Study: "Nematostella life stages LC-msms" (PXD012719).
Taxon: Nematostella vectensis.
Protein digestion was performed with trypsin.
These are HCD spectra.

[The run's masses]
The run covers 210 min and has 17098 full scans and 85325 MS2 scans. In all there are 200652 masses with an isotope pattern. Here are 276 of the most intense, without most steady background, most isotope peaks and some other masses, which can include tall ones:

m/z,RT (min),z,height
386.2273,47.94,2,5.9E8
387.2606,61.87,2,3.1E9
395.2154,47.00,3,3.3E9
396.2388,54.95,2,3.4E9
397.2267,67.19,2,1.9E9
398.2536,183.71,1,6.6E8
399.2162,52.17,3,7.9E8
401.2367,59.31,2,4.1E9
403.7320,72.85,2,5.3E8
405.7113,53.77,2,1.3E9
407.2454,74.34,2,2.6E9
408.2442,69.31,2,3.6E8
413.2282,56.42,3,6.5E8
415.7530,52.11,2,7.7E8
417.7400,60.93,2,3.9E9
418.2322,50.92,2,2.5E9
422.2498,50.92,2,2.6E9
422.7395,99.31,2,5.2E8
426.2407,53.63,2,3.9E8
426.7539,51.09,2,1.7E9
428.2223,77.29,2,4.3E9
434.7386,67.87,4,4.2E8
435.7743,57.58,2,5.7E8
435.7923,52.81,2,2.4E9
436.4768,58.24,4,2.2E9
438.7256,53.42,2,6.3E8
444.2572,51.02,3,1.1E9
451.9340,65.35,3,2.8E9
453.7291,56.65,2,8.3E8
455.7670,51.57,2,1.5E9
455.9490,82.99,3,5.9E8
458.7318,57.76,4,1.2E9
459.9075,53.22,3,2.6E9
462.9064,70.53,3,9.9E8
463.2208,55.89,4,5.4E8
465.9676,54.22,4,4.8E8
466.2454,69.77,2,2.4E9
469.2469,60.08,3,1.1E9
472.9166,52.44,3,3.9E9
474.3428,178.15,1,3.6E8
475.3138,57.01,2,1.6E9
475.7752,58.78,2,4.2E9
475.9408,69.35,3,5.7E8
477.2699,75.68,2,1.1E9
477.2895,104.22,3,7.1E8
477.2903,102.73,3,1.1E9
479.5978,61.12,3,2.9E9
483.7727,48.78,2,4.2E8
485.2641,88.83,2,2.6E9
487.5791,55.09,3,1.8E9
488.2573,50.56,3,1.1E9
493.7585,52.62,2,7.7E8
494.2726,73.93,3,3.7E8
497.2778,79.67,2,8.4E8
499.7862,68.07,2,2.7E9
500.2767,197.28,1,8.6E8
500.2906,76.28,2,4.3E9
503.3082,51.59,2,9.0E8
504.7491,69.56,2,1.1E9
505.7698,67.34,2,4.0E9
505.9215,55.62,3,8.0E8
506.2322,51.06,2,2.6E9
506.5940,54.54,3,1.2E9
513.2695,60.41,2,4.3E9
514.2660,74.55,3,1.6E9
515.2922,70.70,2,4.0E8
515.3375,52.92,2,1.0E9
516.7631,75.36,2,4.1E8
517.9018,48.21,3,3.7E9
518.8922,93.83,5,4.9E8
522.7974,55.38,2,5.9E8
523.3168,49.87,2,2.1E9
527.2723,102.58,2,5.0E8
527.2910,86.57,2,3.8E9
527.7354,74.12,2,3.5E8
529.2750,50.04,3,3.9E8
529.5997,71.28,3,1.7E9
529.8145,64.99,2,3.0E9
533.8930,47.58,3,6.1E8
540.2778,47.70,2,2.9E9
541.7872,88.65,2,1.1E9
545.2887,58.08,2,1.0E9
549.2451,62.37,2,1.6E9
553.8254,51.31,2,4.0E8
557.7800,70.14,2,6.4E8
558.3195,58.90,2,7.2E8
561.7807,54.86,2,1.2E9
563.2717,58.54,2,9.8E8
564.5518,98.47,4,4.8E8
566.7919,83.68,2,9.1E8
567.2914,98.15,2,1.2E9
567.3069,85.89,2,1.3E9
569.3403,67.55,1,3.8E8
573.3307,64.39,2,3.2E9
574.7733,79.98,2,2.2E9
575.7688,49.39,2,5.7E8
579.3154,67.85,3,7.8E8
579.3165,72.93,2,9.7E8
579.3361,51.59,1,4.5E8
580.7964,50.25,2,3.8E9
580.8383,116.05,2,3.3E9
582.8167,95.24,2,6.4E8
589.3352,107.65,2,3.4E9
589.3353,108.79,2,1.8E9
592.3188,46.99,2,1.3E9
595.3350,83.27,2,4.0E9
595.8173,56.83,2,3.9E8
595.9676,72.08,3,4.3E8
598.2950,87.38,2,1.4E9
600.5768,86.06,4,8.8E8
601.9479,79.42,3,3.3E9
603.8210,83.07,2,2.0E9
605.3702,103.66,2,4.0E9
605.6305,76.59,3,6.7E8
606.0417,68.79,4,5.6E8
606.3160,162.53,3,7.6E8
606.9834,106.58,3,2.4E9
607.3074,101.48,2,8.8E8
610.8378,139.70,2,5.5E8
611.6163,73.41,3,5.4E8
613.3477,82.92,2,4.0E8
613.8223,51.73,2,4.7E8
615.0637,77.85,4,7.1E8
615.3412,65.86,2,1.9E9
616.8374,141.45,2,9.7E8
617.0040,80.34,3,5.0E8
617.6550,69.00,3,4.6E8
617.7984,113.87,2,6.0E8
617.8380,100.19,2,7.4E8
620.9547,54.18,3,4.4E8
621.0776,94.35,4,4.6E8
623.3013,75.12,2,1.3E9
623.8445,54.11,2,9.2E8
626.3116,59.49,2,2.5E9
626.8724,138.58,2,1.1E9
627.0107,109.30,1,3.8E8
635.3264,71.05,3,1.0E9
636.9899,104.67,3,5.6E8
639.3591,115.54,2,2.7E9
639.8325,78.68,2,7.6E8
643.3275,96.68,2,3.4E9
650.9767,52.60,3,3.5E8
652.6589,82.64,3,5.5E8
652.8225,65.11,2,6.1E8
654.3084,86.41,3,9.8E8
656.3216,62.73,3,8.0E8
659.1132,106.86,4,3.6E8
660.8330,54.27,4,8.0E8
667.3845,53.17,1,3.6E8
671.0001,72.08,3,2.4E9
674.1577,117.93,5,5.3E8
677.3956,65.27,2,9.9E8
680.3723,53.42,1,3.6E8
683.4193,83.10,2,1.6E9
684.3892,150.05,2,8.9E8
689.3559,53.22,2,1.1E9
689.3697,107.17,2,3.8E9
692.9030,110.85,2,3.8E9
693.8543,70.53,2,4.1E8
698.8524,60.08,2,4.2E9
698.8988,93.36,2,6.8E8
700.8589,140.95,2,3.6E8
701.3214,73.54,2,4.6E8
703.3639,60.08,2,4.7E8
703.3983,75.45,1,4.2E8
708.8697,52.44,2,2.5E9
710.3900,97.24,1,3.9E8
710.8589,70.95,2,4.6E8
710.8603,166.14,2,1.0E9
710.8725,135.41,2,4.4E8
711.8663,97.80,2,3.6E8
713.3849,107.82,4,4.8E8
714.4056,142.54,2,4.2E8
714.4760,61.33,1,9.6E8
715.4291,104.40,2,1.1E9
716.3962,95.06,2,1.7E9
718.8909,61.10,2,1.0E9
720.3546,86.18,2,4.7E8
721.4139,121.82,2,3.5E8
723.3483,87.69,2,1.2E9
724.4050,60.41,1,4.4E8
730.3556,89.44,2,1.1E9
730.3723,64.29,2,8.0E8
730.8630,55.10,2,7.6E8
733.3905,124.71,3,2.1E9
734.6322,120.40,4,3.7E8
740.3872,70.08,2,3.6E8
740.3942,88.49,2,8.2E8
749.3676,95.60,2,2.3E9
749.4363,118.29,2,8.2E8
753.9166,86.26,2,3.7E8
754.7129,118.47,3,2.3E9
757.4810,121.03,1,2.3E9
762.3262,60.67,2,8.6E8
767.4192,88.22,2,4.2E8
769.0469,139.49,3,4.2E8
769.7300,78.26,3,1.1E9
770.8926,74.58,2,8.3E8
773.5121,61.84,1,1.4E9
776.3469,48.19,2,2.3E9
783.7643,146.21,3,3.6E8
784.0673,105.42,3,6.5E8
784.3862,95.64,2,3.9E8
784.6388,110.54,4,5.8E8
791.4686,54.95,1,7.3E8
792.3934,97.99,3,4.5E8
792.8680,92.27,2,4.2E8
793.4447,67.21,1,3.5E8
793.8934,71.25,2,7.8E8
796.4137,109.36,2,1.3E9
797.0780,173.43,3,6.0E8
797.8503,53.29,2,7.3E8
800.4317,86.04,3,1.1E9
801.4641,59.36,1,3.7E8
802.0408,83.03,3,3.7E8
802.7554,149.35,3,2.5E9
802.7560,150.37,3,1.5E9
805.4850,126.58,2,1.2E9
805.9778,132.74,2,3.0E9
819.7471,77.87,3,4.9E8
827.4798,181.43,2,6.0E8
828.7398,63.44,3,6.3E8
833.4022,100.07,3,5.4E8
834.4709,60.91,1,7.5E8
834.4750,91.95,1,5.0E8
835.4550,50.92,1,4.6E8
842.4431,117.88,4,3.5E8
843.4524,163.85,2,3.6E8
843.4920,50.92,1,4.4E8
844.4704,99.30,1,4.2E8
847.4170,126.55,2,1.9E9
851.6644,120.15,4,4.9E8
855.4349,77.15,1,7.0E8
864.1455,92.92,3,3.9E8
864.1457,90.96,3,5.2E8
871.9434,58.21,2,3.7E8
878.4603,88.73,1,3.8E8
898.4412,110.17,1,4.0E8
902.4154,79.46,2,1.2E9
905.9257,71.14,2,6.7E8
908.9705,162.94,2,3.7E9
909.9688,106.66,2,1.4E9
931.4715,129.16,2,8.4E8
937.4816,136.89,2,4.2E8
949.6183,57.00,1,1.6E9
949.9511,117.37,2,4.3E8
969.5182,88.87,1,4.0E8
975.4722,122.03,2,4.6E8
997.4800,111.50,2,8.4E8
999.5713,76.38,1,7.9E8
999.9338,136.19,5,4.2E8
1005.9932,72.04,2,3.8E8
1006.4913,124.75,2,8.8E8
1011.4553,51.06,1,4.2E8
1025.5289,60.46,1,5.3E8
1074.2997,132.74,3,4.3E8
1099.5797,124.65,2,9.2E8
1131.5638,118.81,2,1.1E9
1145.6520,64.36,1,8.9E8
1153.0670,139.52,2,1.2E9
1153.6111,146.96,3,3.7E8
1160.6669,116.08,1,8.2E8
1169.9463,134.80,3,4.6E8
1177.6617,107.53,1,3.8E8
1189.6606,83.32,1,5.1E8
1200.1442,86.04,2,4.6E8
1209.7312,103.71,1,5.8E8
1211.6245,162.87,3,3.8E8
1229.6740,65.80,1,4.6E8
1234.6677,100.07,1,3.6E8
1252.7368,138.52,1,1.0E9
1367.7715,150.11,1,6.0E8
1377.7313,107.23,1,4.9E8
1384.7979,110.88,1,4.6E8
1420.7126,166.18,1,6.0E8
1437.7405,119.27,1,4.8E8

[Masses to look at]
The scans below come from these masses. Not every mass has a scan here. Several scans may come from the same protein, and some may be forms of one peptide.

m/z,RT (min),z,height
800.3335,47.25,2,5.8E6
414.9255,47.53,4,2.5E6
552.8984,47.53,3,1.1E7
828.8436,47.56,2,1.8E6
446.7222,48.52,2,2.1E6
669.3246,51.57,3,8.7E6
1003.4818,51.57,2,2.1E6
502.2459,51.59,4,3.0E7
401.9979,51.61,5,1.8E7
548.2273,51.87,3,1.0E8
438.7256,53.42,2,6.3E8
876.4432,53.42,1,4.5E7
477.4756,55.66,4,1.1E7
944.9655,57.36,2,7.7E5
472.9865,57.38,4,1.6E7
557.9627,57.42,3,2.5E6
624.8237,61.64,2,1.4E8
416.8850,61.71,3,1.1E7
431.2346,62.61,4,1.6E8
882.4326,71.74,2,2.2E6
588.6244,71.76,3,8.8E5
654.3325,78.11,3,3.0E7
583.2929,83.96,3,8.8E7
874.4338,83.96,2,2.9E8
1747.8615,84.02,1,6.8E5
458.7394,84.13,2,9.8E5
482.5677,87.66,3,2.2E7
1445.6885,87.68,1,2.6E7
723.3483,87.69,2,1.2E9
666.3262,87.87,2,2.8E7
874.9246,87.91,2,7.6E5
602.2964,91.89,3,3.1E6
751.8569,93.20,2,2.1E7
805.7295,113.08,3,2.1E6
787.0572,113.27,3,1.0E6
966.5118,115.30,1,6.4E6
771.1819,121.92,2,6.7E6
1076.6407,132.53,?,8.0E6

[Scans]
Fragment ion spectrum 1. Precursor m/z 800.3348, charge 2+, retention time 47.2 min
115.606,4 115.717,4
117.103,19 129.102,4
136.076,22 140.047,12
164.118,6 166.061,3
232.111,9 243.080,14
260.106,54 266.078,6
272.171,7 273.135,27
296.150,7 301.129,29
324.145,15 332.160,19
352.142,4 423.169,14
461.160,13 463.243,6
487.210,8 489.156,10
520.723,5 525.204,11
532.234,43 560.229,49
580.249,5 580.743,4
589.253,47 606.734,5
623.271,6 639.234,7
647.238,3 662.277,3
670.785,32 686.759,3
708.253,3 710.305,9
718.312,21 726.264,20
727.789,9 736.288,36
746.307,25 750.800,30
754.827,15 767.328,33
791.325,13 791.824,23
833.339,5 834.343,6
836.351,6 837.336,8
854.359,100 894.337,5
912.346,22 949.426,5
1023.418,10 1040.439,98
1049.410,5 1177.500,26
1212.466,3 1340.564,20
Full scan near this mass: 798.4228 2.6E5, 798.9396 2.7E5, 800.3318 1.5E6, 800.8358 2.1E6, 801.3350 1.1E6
Call: not identified

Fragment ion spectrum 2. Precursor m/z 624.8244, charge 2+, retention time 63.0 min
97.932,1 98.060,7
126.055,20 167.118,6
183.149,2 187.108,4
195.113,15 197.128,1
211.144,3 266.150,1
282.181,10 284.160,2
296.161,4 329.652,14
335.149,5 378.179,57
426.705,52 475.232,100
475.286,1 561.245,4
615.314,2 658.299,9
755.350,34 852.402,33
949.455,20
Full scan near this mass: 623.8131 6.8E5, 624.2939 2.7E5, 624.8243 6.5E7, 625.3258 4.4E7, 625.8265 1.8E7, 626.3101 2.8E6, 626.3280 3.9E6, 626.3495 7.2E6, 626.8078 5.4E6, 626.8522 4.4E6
Call: VSLPPPPPEC(cam)R 0.99
Source protein: UMOD/GP2/OIT3-like D8C domain-containing protein (NEMVEDRAFT_v1g200164, A7RPI2)
Explained peaks:
167.118	internal-PP-CO
183.149	internal-LP-CO
187.108	b2
195.113	internal-PP
211.144	internal-LP
282.181	b3-H2O
329.652	y5^2
335.149	y2
378.179	y6^2
426.705	y7^2
475.232	y8^2
561.245	y4
615.314	internal-PPPPPE
658.299	y5
755.350	y6
852.402	y7
949.455	y8

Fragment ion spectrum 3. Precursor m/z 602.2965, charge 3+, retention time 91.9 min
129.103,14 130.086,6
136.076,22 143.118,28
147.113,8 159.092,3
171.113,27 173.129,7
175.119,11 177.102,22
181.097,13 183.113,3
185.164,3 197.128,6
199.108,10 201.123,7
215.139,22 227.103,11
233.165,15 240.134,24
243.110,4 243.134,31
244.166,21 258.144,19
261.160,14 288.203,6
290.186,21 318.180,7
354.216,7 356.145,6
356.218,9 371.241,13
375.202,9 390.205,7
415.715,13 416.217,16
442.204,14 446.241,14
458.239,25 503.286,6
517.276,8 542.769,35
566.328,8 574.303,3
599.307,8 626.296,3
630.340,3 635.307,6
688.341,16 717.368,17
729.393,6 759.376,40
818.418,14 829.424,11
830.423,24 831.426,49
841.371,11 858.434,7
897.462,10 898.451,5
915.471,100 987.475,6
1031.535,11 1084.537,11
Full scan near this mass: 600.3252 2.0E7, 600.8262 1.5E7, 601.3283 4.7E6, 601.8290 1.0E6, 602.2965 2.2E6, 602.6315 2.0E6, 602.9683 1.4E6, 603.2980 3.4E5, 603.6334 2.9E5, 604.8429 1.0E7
Call: (cam)-FLGAAGNAMPTSC(cam)VPVR 0.70; none of these 0.30
Source protein: UMOD/GP2/OIT3-like D8C domain-containing protein (NEMVEDRAFT_v1g200164, A7RPI2), if the peptide is right
Explained peaks:
175.119	y1
177.102	a1
243.110	internal-AGN
290.186	a2
318.180	b2
354.216	y3-NH3
371.241	y3
375.202	b3
446.241	b4
458.239	y8^2
517.276	b5
574.303	b6
630.340	y5
688.341	b7
717.368	y6
759.376	b8
818.418	y7
897.462	y8-H2O
898.451	y8-NH3
915.471	y8
987.475	b10

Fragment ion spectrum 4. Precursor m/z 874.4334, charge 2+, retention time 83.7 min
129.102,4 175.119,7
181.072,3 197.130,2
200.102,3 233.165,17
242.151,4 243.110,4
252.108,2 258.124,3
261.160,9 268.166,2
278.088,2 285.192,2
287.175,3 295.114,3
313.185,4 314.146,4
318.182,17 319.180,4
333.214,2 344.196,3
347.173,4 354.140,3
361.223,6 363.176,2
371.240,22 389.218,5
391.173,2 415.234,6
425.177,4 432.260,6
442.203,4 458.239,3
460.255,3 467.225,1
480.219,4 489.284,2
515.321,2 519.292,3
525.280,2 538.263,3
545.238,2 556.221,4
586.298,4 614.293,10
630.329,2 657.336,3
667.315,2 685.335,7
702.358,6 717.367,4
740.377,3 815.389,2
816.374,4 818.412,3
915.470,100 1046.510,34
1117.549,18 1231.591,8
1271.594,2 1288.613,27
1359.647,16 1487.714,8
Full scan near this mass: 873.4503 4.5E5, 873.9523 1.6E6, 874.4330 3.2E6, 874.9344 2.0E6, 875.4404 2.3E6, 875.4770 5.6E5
Call: FLGAAGNAMPTSC(cam)VPVR 0.99
Source protein: UMOD/GP2/OIT3-like D8C domain-containing protein (NEMVEDRAFT_v1g200164, A7RPI2)
Explained peaks:
175.119	y1
197.130	internal-VP
200.102	internal-GAA
233.165	a2
242.151	internal-LGA
243.110	internal-AGN
261.160	b2
313.185	internal-LGAA
314.146	internal-AAGN
318.182	b3
361.223	a4
371.240	y3
389.218	b4
432.260	a5
458.239	y8^2
460.255	b5
545.238	internal-PTSC(cam)V
614.293	b7-NH3
685.335	b8-NH3
702.358	b8
717.367	y6
815.389	b9-H2O
816.374	b9-NH3
818.412	y7
915.470	y8
1046.510	y9
1117.549	y10
1231.591	y11
1271.594	y12-NH3
1288.613	y12
1359.647	y13
1487.714	y15

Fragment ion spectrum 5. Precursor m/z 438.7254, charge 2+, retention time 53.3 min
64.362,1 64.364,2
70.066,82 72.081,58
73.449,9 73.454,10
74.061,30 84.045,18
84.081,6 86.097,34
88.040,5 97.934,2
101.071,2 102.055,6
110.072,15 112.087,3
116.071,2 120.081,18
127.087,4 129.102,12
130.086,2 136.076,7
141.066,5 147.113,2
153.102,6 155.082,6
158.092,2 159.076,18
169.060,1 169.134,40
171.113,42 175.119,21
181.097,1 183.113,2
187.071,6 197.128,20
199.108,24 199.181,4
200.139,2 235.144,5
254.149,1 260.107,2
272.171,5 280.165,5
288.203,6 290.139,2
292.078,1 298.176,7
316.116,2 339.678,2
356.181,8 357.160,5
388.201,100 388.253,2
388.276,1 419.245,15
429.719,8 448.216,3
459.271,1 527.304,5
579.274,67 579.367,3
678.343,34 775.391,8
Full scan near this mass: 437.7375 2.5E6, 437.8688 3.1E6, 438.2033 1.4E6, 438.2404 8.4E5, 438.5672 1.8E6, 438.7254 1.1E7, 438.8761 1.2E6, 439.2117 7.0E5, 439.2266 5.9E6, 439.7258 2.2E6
Call: TPVC(cam)MLR 0.99
Source protein: UMOD/GP2/OIT3-like D8C domain-containing protein (NEMVEDRAFT_v1g200164, A7RPI2)
Explained peaks:
70.066	P immonium
72.081	V immonium
74.061	a1
86.097	L/I immonium
112.087	R-NH3 immonium
158.092	y1-NH3
169.134	internal-PV-CO
171.113	a2
175.119	y1
181.097	b2-H2O
197.128	internal-PV
199.108	b2
260.107	internal-VC(cam)
280.165	b3-H2O
288.203	y2
290.139	y4^2
292.078	internal-C(cam)M
298.176	b3
339.678	y5^2
357.160	internal-PVC(cam)
388.201	y6^2
419.245	y3
429.719	parent-H2O^2
579.274	y4
678.343	y5
775.391	y6

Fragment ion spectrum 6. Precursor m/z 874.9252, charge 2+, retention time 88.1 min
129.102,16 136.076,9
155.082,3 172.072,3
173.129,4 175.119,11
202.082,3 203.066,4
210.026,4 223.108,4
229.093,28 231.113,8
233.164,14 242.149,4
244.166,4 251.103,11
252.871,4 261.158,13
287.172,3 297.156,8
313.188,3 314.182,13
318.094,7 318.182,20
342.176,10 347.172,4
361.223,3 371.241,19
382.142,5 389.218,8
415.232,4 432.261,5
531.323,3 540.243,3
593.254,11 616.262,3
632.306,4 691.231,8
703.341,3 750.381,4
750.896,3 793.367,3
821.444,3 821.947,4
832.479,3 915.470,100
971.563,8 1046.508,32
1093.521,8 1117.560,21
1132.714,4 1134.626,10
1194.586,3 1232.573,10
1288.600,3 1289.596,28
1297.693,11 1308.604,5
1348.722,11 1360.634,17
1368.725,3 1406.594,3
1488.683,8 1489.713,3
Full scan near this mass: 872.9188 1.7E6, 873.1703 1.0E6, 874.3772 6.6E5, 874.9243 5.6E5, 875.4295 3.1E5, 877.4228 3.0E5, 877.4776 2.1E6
Compared with scan 4, the neutral mass is about 0.98 Da heavier. Recurring here: that scan's b2, b3, b4, y1, y3, y8, y9 and y10. Moved by the same mass: scan 4's b8 to 703.341, y11 to 1232.573, y12 to 1289.596, y13 to 1360.634, y15 to 1488.683.
Call: FLGAAGN(deam)AMPTSC(cam)VPVR 0.99
Source protein: UMOD/GP2/OIT3-like D8C domain-containing protein (NEMVEDRAFT_v1g200164, A7RPI2)
Explained peaks:
175.119	y1
233.164	a2
242.149	internal-LGA
261.158	b2
313.188	internal-LGAA
318.182	b3
361.223	a4
371.241	y3
389.218	b4
632.306	b7
703.341	b8
915.470	y8
1046.508	y9
1117.560	y10
1232.573	y11
1289.596	y12
1360.634	y13
1488.683	y15

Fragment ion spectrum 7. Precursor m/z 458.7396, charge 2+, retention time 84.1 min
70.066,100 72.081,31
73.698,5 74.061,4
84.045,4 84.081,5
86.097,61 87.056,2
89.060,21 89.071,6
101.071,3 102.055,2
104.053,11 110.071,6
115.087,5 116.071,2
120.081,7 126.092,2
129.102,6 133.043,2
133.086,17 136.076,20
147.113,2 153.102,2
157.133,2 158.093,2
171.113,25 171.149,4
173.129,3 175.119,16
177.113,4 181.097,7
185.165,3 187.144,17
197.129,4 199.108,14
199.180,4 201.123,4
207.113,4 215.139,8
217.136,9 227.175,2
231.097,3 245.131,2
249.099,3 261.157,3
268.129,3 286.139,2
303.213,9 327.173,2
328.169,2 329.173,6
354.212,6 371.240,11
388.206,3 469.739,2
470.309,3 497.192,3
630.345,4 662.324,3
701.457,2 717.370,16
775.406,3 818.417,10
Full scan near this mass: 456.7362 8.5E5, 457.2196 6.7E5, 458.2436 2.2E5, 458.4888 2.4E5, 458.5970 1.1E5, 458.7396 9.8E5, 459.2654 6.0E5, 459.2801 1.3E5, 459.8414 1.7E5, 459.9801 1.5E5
Call: PTSC(cam)VPVR isolated at M+1 0.99
Source protein: UMOD/GP2/OIT3-like D8C domain-containing protein (NEMVEDRAFT_v1g200164, A7RPI2)
Explained peaks:
70.066	P immonium
72.081	V immonium
74.061	T immonium
133.043	C(cam) immonium
158.093	y1-NH3
171.113	a2
175.119	y1
181.097	b2-H2O
197.129	internal-VP
199.108	b2
268.129	b3-H2O
286.139	b3
354.212	y3-NH3
371.240	y3
470.309	y4
630.345	y5
717.370	y6
818.417	y7

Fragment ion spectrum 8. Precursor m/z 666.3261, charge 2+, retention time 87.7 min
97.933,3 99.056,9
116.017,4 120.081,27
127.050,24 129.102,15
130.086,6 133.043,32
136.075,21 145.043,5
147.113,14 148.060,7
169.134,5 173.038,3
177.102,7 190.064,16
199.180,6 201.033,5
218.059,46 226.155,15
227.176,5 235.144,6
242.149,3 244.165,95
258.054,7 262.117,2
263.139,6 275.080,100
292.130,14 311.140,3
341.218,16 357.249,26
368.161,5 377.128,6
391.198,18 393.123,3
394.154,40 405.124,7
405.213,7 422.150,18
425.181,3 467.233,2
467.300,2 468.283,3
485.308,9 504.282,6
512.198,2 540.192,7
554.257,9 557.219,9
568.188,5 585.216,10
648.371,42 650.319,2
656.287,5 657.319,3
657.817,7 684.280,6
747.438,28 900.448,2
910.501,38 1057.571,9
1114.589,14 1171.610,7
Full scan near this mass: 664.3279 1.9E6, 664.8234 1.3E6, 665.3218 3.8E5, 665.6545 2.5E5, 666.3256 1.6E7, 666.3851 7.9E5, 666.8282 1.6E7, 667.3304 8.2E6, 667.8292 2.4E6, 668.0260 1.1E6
Call: C(cam)GGFYVYQLPK 0.99
Source protein: UMOD/GP2/OIT3-like D8C domain-containing protein (NEMVEDRAFT_v1g200164, A7RPI2)
Explained peaks:
120.081	F immonium
129.102	y1-H2O
130.086	y1-NH3
133.043	a1
136.075	Y immonium
147.113	y1
190.064	a2
218.059	b2
226.155	y2-H2O
235.144	internal-YV-CO
242.149	internal-QL
244.165	y2
262.117	internal-GGF
263.139	internal-YV
275.080	b3
292.130	internal-YQ
311.140	internal-FY
357.249	y3
368.161	internal-GFY
391.198	internal-VYQ
394.154	a4
405.213	internal-YQL
422.150	b4
425.181	internal-GGFY
467.300	y4-H2O
468.283	y4-NH3
485.308	y4
504.282	internal-VYQL
554.257	internal-YVYQ
557.219	a5
585.216	b5
648.371	y5
656.287	a6
657.319	parent-H2O^2
657.817	parent-NH3^2
684.280	b6
747.438	y6
910.501	y7
1057.571	y8
1114.589	y9
1171.610	y10

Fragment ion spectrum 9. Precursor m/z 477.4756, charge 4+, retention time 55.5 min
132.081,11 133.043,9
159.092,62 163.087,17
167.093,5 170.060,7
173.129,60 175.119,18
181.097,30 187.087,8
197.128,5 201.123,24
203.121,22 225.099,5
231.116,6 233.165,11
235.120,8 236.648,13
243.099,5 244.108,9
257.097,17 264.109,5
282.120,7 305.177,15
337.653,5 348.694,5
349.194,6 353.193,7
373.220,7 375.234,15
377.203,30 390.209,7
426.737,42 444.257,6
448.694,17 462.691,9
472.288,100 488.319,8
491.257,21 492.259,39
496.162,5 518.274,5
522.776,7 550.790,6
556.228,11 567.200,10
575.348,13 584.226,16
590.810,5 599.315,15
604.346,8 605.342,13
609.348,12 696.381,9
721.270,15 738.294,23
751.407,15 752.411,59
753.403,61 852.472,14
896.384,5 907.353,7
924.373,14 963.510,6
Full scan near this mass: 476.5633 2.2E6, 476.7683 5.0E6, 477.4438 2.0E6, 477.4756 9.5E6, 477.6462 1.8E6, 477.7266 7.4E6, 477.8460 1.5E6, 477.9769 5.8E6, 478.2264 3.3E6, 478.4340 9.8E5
Call: C(cam)GTH(cam)APGWMVGSHPSLR 0.55; (cam)-C(cam)GTHAPGWMVGSHPSLR 0.15; none of these 0.30
The site of the modification is ambiguous.
Source protein: UMOD/GP2/OIT3-like D8C domain-containing protein (NEMVEDRAFT_v1g200164, A7RPI2), if the peptide is right
Explained peaks for the leading candidate:
133.043	a1
159.092	W immonium
173.129	internal-SL-CO
175.119	y1
201.123	internal-SL
203.121	internal-MV-CO
225.099	internal-SH
231.116	internal-MV
235.120	internal-HP
236.648	y4^2
244.108	internal-GW
257.097	b4^2
264.109	internal-GSH-H2O
282.120	internal-GSH
305.177	y5^2
348.694	y6^2
375.234	y3
377.203	y7^2
426.737	y8^2
462.691	b8^2
472.288	y4
492.259	y9^2
556.228	a5
584.226	b5
609.348	y5
696.381	y6
738.294	b7
753.403	y7
852.472	y8
896.384	a8
924.373	b8

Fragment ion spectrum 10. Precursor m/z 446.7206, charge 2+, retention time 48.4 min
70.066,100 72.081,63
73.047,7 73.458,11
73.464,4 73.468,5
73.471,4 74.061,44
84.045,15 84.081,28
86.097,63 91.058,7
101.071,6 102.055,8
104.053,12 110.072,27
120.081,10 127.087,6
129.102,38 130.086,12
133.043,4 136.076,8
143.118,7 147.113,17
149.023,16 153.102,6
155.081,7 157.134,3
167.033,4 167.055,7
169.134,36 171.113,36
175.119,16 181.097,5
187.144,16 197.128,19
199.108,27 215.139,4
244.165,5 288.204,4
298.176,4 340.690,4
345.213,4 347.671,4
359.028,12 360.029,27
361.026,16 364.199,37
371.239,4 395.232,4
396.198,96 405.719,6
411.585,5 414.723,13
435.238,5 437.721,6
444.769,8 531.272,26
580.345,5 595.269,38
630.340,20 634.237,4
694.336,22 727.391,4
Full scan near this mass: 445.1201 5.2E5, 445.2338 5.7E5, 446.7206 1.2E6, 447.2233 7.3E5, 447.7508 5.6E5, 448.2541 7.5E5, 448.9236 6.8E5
Compared with scan 5, this peptide measures about 15.99 Da heavier. Shared peaks include that scan's b2, b3, y1 and y2. Shifted by that mass, divided by the ion's charge: scan 5's y3 to 435.238, y4 to 595.269, y5 to 694.336, y5^2 to 347.671, y6^2 to 396.198.
Call: TPVC(cam)M(ox)LR 0.99
Source protein: UMOD/GP2/OIT3-like D8C domain-containing protein (NEMVEDRAFT_v1g200164, A7RPI2)
Explained peaks:
70.066	P immonium
72.081	V immonium
74.061	a1
86.097	L/I immonium
104.053	M immonium
133.043	C(cam) immonium
169.134	internal-PV-CO
171.113	a2
175.119	y1
181.097	b2-H2O
197.128	internal-PV
199.108	b2
288.204	y2
298.176	b3
347.671	y5^2
364.199	y6-CH4SO^2
371.239	y3-CH4SO
396.198	y6^2
414.723	parent-CH4SO^2
435.238	y3
437.721	parent-H2O^2
531.272	y4-CH4SO
595.269	y4
630.340	y5-CH4SO
694.336	y5
727.391	y6-CH4SO

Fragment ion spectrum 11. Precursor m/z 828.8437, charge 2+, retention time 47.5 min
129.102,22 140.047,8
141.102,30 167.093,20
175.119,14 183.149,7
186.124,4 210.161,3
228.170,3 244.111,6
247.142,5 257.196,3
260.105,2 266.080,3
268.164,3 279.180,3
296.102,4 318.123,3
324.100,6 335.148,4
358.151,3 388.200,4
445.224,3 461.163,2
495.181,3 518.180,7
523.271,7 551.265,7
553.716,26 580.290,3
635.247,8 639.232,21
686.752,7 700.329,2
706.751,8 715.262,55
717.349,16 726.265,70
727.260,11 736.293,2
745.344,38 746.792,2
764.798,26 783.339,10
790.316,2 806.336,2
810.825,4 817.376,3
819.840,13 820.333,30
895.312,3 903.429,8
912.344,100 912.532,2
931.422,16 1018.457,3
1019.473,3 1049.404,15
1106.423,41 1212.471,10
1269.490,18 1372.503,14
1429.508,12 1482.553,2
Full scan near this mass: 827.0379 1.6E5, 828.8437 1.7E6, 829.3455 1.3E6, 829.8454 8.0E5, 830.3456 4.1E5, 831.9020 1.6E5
Call: KVC(cam)YH(cam)WSGSC(cam)C(cam)R 0.90
Source protein: UMOD/GP2/OIT3-like D8C domain-containing protein (NEMVEDRAFT_v1g200164, A7RPI2)
Explained peaks:
175.119	y1
210.161	b2-H2O
228.170	b2
260.105	internal-VC(cam)
318.123	y2-NH3
324.100	internal-C(cam)Y
335.148	y2
358.151	internal-YH(cam)
388.200	b3
495.181	y3
518.180	internal-C(cam)YH(cam)
523.271	a4
551.265	b4
553.716	y8^2
635.247	y9^2
639.232	y5
706.751	y10-NH3^2
715.262	y10^2
717.349	a5
726.265	y6
745.344	b5
764.798	y11^2
819.840	parent-H2O^2
820.333	parent-NH3^2
895.312	y7-NH3
903.429	a6
912.344	y7
931.422	b6
1018.457	b7
1106.423	y8
1269.490	y9
1429.508	y10

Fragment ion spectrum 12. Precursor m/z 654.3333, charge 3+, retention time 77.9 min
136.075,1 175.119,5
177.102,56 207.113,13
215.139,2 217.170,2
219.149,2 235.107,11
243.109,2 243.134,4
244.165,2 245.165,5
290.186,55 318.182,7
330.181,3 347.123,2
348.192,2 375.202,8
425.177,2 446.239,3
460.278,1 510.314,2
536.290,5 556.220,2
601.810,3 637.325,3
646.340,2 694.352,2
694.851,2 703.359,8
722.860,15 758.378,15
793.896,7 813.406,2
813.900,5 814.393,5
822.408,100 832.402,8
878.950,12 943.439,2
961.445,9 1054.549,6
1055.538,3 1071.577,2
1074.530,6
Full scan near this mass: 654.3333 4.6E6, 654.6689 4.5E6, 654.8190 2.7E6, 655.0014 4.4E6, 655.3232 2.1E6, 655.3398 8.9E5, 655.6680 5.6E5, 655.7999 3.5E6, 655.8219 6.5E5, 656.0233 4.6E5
Call: (cam)-FLGAAGNAMPTSC(cam)VPVRR 0.85; none of these 0.15
Source protein: UMOD/GP2/OIT3-like D8C domain-containing protein (NEMVEDRAFT_v1g200164, A7RPI2)
Explained peaks:
175.119	y1
177.102	a1
243.109	internal-AGN
290.186	a2
318.182	b2
375.202	b3
446.239	b4
510.314	y4-NH3
536.290	y9^2
601.810	y10^2
637.325	y11^2
694.352	y12^2
694.851	y12^2 iso1
722.860	y13^2
758.378	y14^2
793.896	y15^2
813.406	y16-H2O^2
813.900	y16-NH3^2
822.408	y16^2
878.950	y17^2
1054.549	y9-NH3
1071.577	y9

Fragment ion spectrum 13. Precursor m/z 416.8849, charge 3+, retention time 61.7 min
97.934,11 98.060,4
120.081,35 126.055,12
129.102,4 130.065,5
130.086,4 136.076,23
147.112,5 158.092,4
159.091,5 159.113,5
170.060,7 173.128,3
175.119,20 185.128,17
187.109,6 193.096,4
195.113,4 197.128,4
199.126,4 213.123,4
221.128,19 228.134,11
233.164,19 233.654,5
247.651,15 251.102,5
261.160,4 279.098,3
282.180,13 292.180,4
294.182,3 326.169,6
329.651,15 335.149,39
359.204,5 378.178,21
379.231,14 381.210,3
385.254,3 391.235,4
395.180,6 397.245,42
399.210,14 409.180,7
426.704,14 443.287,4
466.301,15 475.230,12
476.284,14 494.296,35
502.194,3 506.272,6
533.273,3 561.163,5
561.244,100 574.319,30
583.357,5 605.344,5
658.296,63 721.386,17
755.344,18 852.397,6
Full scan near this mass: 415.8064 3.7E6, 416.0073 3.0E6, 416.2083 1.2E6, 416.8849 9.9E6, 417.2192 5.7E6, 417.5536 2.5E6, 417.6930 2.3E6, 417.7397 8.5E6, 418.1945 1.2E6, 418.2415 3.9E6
Same neutral mass as scan 2, at another charge. Shared peaks include scan 2's y4, y5, y5^2, y6, y6^2, y7, y7^2 and y8^2.
Call: VSLPPPPPEC(cam)R 0.99
Source protein: UMOD/GP2/OIT3-like D8C domain-containing protein (NEMVEDRAFT_v1g200164, A7RPI2)
Explained peaks:
158.092	y1-NH3
159.113	a2
175.119	y1
187.109	b2
195.113	internal-PP
282.180	b3-H2O
329.651	y5^2
335.149	y2
378.178	y6^2
379.231	b4-H2O
397.245	b4
426.704	y7^2
466.301	a5
475.230	y8^2
476.284	b5-H2O
494.296	b5
561.244	y4
658.296	y5
755.344	y6
852.397	y7

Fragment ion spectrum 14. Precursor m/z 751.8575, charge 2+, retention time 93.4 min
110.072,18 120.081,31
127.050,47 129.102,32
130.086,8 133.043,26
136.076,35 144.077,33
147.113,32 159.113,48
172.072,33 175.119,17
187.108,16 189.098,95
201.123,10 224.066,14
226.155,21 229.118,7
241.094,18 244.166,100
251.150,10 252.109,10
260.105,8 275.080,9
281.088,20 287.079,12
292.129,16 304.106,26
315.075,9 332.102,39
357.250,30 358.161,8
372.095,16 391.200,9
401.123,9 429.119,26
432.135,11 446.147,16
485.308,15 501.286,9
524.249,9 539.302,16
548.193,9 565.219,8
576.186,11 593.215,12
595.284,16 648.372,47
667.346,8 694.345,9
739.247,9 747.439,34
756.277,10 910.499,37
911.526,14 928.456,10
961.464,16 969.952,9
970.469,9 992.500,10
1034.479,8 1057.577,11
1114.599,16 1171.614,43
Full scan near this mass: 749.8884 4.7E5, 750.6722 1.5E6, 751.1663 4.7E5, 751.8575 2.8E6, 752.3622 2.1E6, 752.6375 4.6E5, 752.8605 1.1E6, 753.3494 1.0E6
Compared with scan 8, this peptide measures about 171.06 Da heavier. The peaks in common include that scan's y3, y4, y5, y6, y7, y8, y9 and y10. Moved by the same mass: that scan's b3 to 446.147 (b4 here), b4 to 593.215 (b5 here), b5 to 756.277 (b6 here).
Call: (cam)-NC(cam)GGFYVYQLPK 0.60; none of these 0.40
Source protein: UMOD/GP2/OIT3-like D8C domain-containing protein (NEMVEDRAFT_v1g200164, A7RPI2), if the peptide is right
Explained peaks:
120.081	F immonium
129.102	y1-H2O
130.086	y1-NH3
133.043	C(cam) immonium
136.076	Y immonium
144.077	a1
147.113	y1
172.072	b1
226.155	y2-H2O
244.166	y2
275.080	internal-C(cam)GG
292.129	internal-YQ
304.106	a2
315.075	b2-NH3
332.102	b2
357.250	y3
372.095	b3-NH3
391.200	internal-VYQ
429.119	b4-NH3
446.147	b4
485.308	y4
565.219	a5
576.186	b5-NH3
593.215	b5
648.372	y5
739.247	b6-NH3
747.439	y6
756.277	b6
910.499	y7
1057.577	y8
1114.599	y9
1171.614	y10

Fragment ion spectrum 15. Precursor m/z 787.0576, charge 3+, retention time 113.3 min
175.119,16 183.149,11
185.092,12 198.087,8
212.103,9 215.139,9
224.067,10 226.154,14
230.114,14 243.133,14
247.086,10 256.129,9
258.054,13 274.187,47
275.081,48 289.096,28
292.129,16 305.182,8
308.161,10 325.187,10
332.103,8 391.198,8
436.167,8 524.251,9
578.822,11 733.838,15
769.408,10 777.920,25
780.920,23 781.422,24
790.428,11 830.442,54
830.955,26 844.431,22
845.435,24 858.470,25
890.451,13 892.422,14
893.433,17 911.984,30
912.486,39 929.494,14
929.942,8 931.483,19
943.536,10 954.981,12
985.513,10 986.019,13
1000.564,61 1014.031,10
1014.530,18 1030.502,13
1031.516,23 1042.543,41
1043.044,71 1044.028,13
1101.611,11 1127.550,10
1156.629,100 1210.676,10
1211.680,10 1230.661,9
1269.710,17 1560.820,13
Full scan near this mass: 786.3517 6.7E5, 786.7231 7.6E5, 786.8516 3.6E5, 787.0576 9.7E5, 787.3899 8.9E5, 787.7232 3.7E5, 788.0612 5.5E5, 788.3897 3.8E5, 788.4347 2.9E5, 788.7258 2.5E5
Call: NC(cam)GGFYVYQLPKTPVC(cam)WLR isolated at M+1 0.99
Source protein: UMOD/GP2/OIT3-like D8C domain-containing protein (NEMVEDRAFT_v1g200164, A7RPI2)
Explained peaks:
175.119	y1
247.086	a2
258.054	b2-NH3
275.081	b2
332.103	b3
391.198	internal-VYQ
578.822	y9^2
780.920	y12^2
781.422	y12^2 iso1
830.442	y6
911.984	y14^2
912.486	y14^2 iso1
931.483	y7
985.513	y15^2
986.019	y15^2 iso1
1014.031	y16^2
1014.530	y16^2 iso1
1042.543	y17^2
1043.044	y17^2 iso1
1156.629	y9
1269.710	y10
1560.820	y12

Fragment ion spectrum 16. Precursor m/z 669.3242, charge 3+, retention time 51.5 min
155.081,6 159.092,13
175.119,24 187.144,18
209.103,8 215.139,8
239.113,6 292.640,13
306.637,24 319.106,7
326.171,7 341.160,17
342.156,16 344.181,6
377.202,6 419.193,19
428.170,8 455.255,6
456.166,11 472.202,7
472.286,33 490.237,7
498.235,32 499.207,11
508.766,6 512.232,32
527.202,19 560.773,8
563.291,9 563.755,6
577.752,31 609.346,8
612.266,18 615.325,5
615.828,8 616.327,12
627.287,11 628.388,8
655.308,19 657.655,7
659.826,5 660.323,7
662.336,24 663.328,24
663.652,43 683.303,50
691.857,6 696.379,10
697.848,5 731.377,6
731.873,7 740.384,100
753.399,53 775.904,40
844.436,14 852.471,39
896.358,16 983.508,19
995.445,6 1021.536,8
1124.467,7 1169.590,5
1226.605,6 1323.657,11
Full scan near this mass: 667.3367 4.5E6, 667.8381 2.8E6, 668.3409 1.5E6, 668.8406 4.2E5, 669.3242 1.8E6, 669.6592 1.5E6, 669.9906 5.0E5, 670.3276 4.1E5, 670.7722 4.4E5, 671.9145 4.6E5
Call: RC(cam)GTHAPGWMVGSHPSLR 0.99
Source protein: UMOD/GP2/OIT3-like D8C domain-containing protein (NEMVEDRAFT_v1g200164, A7RPI2)
Explained peaks:
155.081	internal-PG
159.092	W immonium
175.119	y1
209.103	internal-HA
239.113	internal-TH
306.637	b5^2
319.106	internal-C(cam)GT
341.160	internal-PGW
342.156	b6^2
377.202	y7^2
419.193	b8^2
456.166	internal-C(cam)GTH
472.202	internal-PGWM
472.286	y4
512.232	b9^2
577.752	b10^2
609.346	y5
612.266	b5
627.287	b11^2
655.308	a6
662.336	y12^2
663.328	parent-H2O^3
663.652	parent-NH3^3
683.303	b6
696.379	y6
697.848	y13^2
753.399	y7
852.471	y8
983.508	y9
1169.590	y10
1226.605	y11
1323.657	y12

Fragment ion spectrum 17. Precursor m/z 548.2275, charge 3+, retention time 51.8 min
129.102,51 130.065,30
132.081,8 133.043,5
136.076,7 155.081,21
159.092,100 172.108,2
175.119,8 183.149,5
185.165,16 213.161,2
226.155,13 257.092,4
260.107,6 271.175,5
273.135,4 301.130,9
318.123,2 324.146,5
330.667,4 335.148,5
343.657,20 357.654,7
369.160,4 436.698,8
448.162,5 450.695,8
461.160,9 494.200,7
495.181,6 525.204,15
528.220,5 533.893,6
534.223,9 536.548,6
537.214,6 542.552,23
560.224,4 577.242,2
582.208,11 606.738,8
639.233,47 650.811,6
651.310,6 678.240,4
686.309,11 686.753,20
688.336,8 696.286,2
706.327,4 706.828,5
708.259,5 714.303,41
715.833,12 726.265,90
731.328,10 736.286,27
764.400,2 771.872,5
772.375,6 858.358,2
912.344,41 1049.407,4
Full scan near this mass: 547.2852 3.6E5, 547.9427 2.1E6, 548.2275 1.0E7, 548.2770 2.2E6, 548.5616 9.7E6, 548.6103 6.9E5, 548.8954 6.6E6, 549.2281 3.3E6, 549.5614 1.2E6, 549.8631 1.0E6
Against scan 11, the neutral mass is about 14.01 Da lighter. The peaks in common include that scan's y1, y2, y3, y5, y6 and y7. Moved by the same mass: scan 11's b5 to 731.328.
Call: (carb)-KVC(cam)YHWSGSC(cam)C(cam)R 0.80; K(carb)VC(cam)YHWSGSC(cam)C(cam)R 0.05
The site of the modification is ambiguous.
Source protein: UMOD/GP2/OIT3-like D8C domain-containing protein (NEMVEDRAFT_v1g200164, A7RPI2)
Explained peaks for the leading candidate:
133.043	C(cam) immonium
136.076	Y immonium
159.092	W immonium
172.108	b1
175.119	y1
260.107	internal-VC(cam)
271.175	b2
273.135	internal-YH-CO
301.130	internal-YH
318.123	y2-NH3
324.146	internal-HW
335.148	y2
357.654	b5-NH3^2
448.162	y7-NH3^2
450.695	b6-NH3^2
461.160	internal-C(cam)YH
495.181	y3
525.204	y8^2
542.552	parent-NH3^3
560.224	internal-VC(cam)YH
577.242	b4-NH3
582.208	y4
606.738	y9^2
639.233	y5
678.240	y10-NH3^2
686.753	y10^2
708.259	y6-H2O
714.303	b5-NH3
726.265	y6
731.328	b5
736.286	y11^2
912.344	y7
1049.407	y8

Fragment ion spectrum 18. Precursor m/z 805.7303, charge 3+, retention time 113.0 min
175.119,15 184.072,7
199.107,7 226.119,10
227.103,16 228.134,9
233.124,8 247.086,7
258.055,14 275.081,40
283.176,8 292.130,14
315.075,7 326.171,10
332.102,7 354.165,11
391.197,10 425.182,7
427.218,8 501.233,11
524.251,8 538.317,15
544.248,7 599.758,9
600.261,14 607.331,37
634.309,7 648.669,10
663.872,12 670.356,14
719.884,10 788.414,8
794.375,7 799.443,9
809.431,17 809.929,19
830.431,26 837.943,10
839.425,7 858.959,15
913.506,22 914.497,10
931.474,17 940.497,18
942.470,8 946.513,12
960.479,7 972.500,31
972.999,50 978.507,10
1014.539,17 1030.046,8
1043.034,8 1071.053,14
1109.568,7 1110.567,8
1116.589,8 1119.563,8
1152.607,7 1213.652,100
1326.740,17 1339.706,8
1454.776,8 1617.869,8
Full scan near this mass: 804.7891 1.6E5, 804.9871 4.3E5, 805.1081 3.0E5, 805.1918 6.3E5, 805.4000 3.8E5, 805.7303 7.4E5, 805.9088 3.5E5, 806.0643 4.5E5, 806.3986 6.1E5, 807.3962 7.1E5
Call: NC(cam)GGFYVYQLPK(cam)TPVC(cam)WLR 0.90
Source protein: UMOD/GP2/OIT3-like D8C domain-containing protein (NEMVEDRAFT_v1g200164, A7RPI2)
Explained peaks:
175.119	y1
199.107	internal-TP
247.086	a2
258.055	b2-NH3
275.081	b2
283.176	internal-PK(cam)
292.130	internal-YQ
315.075	b3-NH3
332.102	b3
391.197	internal-VYQ
425.182	internal-GGFY
607.331	y9^2
634.309	y4
663.872	y10^2
809.431	y12^2
809.929	y12^2 iso1
830.431	y6
858.959	y13^2
931.474	y7
940.497	y14^2
1071.053	y17^2
1116.589	y8
1213.652	y9
1326.740	y10
1454.776	y11
1617.869	y12

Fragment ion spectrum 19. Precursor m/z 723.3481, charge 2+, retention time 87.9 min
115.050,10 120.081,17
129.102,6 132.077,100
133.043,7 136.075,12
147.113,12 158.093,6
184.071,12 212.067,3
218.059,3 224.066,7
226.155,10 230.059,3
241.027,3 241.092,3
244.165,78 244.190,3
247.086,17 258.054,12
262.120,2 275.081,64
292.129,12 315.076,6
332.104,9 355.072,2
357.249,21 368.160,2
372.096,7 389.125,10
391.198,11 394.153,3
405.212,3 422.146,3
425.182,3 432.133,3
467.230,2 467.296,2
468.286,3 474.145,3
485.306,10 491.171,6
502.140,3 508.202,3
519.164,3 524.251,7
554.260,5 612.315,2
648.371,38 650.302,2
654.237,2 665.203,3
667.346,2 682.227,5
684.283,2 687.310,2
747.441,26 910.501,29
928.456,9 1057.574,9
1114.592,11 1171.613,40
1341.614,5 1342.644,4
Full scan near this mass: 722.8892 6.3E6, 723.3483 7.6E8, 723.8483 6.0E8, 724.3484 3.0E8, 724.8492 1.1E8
Relative to scan 8, this peptide measures about 114.04 Da heavier. Shared peaks include scan 8's y3, y4, y5, y6, y7, y8, y9 and y10. Shifted by that mass: scan 8's b2 to 332.104 (b3 here), b3 to 389.125 (b4 here).
Call: NC(cam)GGFYVYQLPK 0.99
Source protein: UMOD/GP2/OIT3-like D8C domain-containing protein (NEMVEDRAFT_v1g200164, A7RPI2)
Explained peaks:
115.050	internal-GG
120.081	F immonium
129.102	y1-H2O
133.043	C(cam) immonium
136.075	Y immonium
147.113	y1
218.059	internal-C(cam)G
226.155	y2-H2O
244.165	y2
247.086	a2
258.054	b2-NH3
262.120	internal-GGF
275.081	b2
292.129	internal-YQ
315.076	b3-NH3
332.104	b3
357.249	y3
368.160	internal-GFY
372.096	b4-NH3
389.125	b4
391.198	internal-VYQ
405.212	internal-YQL
422.146	internal-C(cam)GGF
425.182	internal-GGFY
467.230	internal-GFYV
467.296	y4-H2O
468.286	y4-NH3
485.306	y4
519.164	b5-NH3
554.260	internal-YVYQ
648.371	y5
682.227	b6-NH3
747.441	y6
910.501	y7
1057.574	y8
1114.592	y9
1171.613	y10

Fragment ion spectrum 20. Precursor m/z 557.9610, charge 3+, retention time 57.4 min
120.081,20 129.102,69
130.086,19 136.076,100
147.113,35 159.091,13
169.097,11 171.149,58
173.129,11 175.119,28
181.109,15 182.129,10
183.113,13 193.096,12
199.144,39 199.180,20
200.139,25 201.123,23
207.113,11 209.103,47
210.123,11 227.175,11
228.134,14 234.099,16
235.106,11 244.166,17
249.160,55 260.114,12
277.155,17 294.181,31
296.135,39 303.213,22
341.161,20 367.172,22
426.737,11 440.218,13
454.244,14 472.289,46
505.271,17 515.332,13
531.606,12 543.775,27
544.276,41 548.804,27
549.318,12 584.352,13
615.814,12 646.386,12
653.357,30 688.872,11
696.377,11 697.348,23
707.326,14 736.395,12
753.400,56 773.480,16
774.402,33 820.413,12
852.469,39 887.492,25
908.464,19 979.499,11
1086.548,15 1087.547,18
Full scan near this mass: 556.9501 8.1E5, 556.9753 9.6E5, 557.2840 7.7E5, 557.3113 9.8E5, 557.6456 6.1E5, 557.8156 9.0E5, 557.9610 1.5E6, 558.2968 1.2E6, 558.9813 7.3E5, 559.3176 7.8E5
Call: GTHAPGWIVGSHPSLR 0.99
Source protein: UMOD/GP2/OIT3-like D8C domain-containing protein (NEMVEDRAFT_v1g200164, A7RPI2)
Explained peaks:
159.091	W immonium
175.119	y1
228.134	y4-NH3^2
296.135	b3
341.161	internal-PGW
367.172	b4
426.737	y8^2
454.244	internal-PGWI
472.289	y4
505.271	y14^3
653.357	y12^2
688.872	y13^2
696.377	y6
707.326	b7
753.400	y7
820.413	b8
852.469	y8

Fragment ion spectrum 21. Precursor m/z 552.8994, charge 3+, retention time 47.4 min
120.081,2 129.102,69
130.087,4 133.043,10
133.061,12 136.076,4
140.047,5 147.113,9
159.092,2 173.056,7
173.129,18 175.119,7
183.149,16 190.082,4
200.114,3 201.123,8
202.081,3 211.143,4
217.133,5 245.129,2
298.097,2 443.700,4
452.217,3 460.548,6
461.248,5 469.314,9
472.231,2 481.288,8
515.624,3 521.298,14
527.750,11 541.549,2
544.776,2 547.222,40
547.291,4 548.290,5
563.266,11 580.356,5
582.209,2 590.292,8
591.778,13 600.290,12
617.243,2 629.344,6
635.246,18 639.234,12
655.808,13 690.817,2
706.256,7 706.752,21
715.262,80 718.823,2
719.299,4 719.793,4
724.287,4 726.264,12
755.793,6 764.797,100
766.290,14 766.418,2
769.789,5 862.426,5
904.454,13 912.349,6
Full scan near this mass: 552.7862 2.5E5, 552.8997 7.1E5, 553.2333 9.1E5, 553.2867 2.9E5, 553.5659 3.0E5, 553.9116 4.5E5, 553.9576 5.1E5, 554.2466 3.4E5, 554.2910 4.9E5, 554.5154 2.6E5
Same neutral mass as scan 11, at another charge and at about the same time. Recurring here: that scan's y1, y5, y6, y7, y9^2, y10^2 and y11^2.
Call: KVC(cam)YH(cam)WSGSC(cam)C(cam)R 0.75; none of these 0.25
Source protein: UMOD/GP2/OIT3-like D8C domain-containing protein (NEMVEDRAFT_v1g200164, A7RPI2), if the peptide is right
Explained peaks:
133.043	C(cam) immonium
136.076	Y immonium
159.092	W immonium
175.119	y1
211.143	b2-NH3
547.222	parent-NH3^3
582.209	y4
635.246	y9^2
639.234	y5
706.256	y10-H2O^2
706.752	y10-NH3^2
715.262	y10^2
726.264	y6
755.793	y11-H2O^2
764.797	y11^2
912.349	y7

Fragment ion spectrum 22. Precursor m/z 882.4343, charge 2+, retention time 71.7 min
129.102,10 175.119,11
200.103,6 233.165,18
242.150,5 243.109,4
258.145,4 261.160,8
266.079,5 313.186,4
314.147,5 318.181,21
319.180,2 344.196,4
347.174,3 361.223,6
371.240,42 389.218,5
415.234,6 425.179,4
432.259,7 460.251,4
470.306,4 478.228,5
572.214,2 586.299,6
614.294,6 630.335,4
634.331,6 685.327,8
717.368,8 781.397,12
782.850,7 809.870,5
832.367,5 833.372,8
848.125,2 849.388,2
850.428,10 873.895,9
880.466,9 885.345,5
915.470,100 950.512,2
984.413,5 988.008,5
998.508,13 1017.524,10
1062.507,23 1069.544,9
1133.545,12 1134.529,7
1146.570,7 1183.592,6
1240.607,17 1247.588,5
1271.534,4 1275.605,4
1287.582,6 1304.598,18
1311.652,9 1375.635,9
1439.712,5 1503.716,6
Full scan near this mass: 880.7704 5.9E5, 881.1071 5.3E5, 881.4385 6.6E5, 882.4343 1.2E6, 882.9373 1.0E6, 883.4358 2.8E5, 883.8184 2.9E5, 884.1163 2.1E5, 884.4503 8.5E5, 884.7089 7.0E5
Against scan 4, the neutral mass is about 16.00 Da heavier. Shared peaks include scan 4's b2, b3, b4, b5, y1, y3, y6 and y8. Moved by the same mass: that scan's y9 to 1062.507, y10 to 1133.545, y11 to 1247.588, y12 to 1304.598, y13 to 1375.635.
Call: FLGAAGNAM(ox)PTSC(cam)VPVR 0.99
Source protein: UMOD/GP2/OIT3-like D8C domain-containing protein (NEMVEDRAFT_v1g200164, A7RPI2)
Explained peaks:
175.119	y1
200.103	internal-GAA
233.165	a2
242.150	internal-LGA
243.109	internal-AGN
261.160	b2
313.186	internal-LGAA
314.147	internal-AAGN
318.181	b3
361.223	a4
371.240	y3
389.218	b4
432.259	a5
460.251	b5
470.306	y4
614.294	b7-NH3
630.335	y5
685.327	b8-NH3
717.368	y6
832.367	b9-NH3
849.388	b9
850.428	parent-CH4SO^2
915.470	y8
998.508	y9-CH4SO
1062.507	y9
1069.544	y10-CH4SO
1133.545	y10
1134.529	b12
1183.592	y11-CH4SO
1240.607	y12-CH4SO
1247.588	y11
1287.582	y12-NH3
1304.598	y12
1311.652	y13-CH4SO
1375.635	y13
1439.712	y15-CH4SO
1503.716	y15

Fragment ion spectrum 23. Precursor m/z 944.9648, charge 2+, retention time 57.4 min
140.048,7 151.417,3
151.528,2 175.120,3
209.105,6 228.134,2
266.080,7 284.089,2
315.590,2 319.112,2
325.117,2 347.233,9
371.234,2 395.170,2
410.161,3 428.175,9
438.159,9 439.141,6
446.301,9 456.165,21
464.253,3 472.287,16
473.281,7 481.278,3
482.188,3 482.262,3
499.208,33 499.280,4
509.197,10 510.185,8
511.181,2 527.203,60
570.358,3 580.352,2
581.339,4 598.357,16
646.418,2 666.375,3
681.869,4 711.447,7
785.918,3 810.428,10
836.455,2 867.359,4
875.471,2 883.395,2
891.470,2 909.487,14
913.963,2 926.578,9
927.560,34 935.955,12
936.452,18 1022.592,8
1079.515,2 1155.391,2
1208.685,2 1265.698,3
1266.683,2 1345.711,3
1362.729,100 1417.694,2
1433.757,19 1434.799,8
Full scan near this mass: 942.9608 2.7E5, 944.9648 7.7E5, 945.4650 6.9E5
Call: C(cam)GTHAPGWIVGSH(cam)PSLR 0.90
Source protein: UMOD/GP2/OIT3-like D8C domain-containing protein (NEMVEDRAFT_v1g200164, A7RPI2)
Explained peaks:
175.120	y1
209.105	internal-HA
319.112	b3
428.175	a4
438.159	b4-H2O
456.165	b4
472.287	y4
499.208	a5
509.197	b5-H2O
527.203	b5
666.375	y5
681.869	y12^2
785.918	y14^2
810.428	y7
836.455	y15^2
867.359	b8
891.470	y8-H2O
909.487	y8
935.955	parent-H2O^2
936.452	parent-NH3^2
1022.592	y9
1079.515	b10
1265.698	y11
1345.711	y12-NH3
1362.729	y12
1433.757	y13

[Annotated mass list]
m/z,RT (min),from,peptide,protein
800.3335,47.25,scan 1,unknown,-
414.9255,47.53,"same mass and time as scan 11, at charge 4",KVC(cam)YH(cam)WSGSC(cam)C(cam)R,UMOD/GP2/OIT3-like D8C domain-containing protein (A7RPI2)
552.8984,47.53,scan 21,KVC(cam)YH(cam)WSGSC(cam)C(cam)R (uncertain),"UMOD/GP2/OIT3-like D8C domain-containing protein (A7RPI2), if the peptide is right"
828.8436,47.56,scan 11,KVC(cam)YH(cam)WSGSC(cam)C(cam)R,UMOD/GP2/OIT3-like D8C domain-containing protein (A7RPI2)
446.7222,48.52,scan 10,TPVC(cam)M(ox)LR,UMOD/GP2/OIT3-like D8C domain-containing protein (A7RPI2)
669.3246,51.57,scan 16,RC(cam)GTHAPGWMVGSHPSLR,UMOD/GP2/OIT3-like D8C domain-containing protein (A7RPI2)
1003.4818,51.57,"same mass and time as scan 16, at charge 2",RC(cam)GTHAPGWMVGSHPSLR,UMOD/GP2/OIT3-like D8C domain-containing protein (A7RPI2)
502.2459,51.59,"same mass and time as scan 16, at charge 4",RC(cam)GTHAPGWMVGSHPSLR,UMOD/GP2/OIT3-like D8C domain-containing protein (A7RPI2)
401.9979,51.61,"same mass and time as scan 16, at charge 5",RC(cam)GTHAPGWMVGSHPSLR,UMOD/GP2/OIT3-like D8C domain-containing protein (A7RPI2)
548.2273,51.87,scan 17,(carb)-KVC(cam)YHWSGSC(cam)C(cam)R (site uncertain),UMOD/GP2/OIT3-like D8C domain-containing protein (A7RPI2)
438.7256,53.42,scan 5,TPVC(cam)MLR,UMOD/GP2/OIT3-like D8C domain-containing protein (A7RPI2)
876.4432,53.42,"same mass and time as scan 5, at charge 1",TPVC(cam)MLR,UMOD/GP2/OIT3-like D8C domain-containing protein (A7RPI2)
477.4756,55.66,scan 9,C(cam)GTH(cam)APGWMVGSHPSLR (uncertain),"UMOD/GP2/OIT3-like D8C domain-containing protein (A7RPI2), if the peptide is right"
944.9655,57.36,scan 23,C(cam)GTHAPGWIVGSH(cam)PSLR,UMOD/GP2/OIT3-like D8C domain-containing protein (A7RPI2)
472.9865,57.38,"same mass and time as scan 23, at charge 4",C(cam)GTHAPGWIVGSH(cam)PSLR,UMOD/GP2/OIT3-like D8C domain-containing protein (A7RPI2)
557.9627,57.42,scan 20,GTHAPGWIVGSHPSLR,UMOD/GP2/OIT3-like D8C domain-containing protein (A7RPI2)
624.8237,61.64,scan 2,VSLPPPPPEC(cam)R,UMOD/GP2/OIT3-like D8C domain-containing protein (A7RPI2)
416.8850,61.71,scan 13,VSLPPPPPEC(cam)R,UMOD/GP2/OIT3-like D8C domain-containing protein (A7RPI2)
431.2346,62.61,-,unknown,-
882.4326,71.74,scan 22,FLGAAGNAM(ox)PTSC(cam)VPVR,UMOD/GP2/OIT3-like D8C domain-containing protein (A7RPI2)
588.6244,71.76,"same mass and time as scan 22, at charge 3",FLGAAGNAM(ox)PTSC(cam)VPVR,UMOD/GP2/OIT3-like D8C domain-containing protein (A7RPI2)
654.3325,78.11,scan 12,(cam)-FLGAAGNAMPTSC(cam)VPVRR,UMOD/GP2/OIT3-like D8C domain-containing protein (A7RPI2)
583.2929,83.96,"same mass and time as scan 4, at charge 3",FLGAAGNAMPTSC(cam)VPVR,UMOD/GP2/OIT3-like D8C domain-containing protein (A7RPI2)
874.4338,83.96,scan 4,FLGAAGNAMPTSC(cam)VPVR,UMOD/GP2/OIT3-like D8C domain-containing protein (A7RPI2)
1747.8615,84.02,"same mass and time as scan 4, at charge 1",FLGAAGNAMPTSC(cam)VPVR,UMOD/GP2/OIT3-like D8C domain-containing protein (A7RPI2)
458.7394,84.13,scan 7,PTSC(cam)VPVR isolated at M+1,UMOD/GP2/OIT3-like D8C domain-containing protein (A7RPI2)
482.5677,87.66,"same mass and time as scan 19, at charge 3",NC(cam)GGFYVYQLPK,UMOD/GP2/OIT3-like D8C domain-containing protein (A7RPI2)
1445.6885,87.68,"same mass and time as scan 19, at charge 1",NC(cam)GGFYVYQLPK,UMOD/GP2/OIT3-like D8C domain-containing protein (A7RPI2)
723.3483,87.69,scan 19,NC(cam)GGFYVYQLPK,UMOD/GP2/OIT3-like D8C domain-containing protein (A7RPI2)
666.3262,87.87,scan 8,C(cam)GGFYVYQLPK,UMOD/GP2/OIT3-like D8C domain-containing protein (A7RPI2)
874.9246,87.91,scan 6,FLGAAGN(deam)AMPTSC(cam)VPVR,UMOD/GP2/OIT3-like D8C domain-containing protein (A7RPI2)
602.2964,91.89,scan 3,(cam)-FLGAAGNAMPTSC(cam)VPVR (uncertain),"UMOD/GP2/OIT3-like D8C domain-containing protein (A7RPI2), if the peptide is right"
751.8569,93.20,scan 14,(cam)-NC(cam)GGFYVYQLPK (uncertain),"UMOD/GP2/OIT3-like D8C domain-containing protein (A7RPI2), if the peptide is right"
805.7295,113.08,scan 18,NC(cam)GGFYVYQLPK(cam)TPVC(cam)WLR,UMOD/GP2/OIT3-like D8C domain-containing protein (A7RPI2)
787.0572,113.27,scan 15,NC(cam)GGFYVYQLPKTPVC(cam)WLR isolated at M+1,UMOD/GP2/OIT3-like D8C domain-containing protein (A7RPI2)
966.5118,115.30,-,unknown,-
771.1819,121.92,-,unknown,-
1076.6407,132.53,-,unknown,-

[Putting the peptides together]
- Scans 2, 4, 5, 6, 7, 8, 10, 11, 12, 13, 15, 16, 17, 18, 19, 20, 22 and 23: 12 peptides of UMOD/GP2/OIT3-like D8C domain-containing protein (NEMVEDRAFT_v1g200164, A7RPI2). These scans cover residues 310-326, 333-344, 353-371, 377-387, 422-456 and 495-501 of its 507 residues. Scans 3, 9, 14 and 21 may belong here too.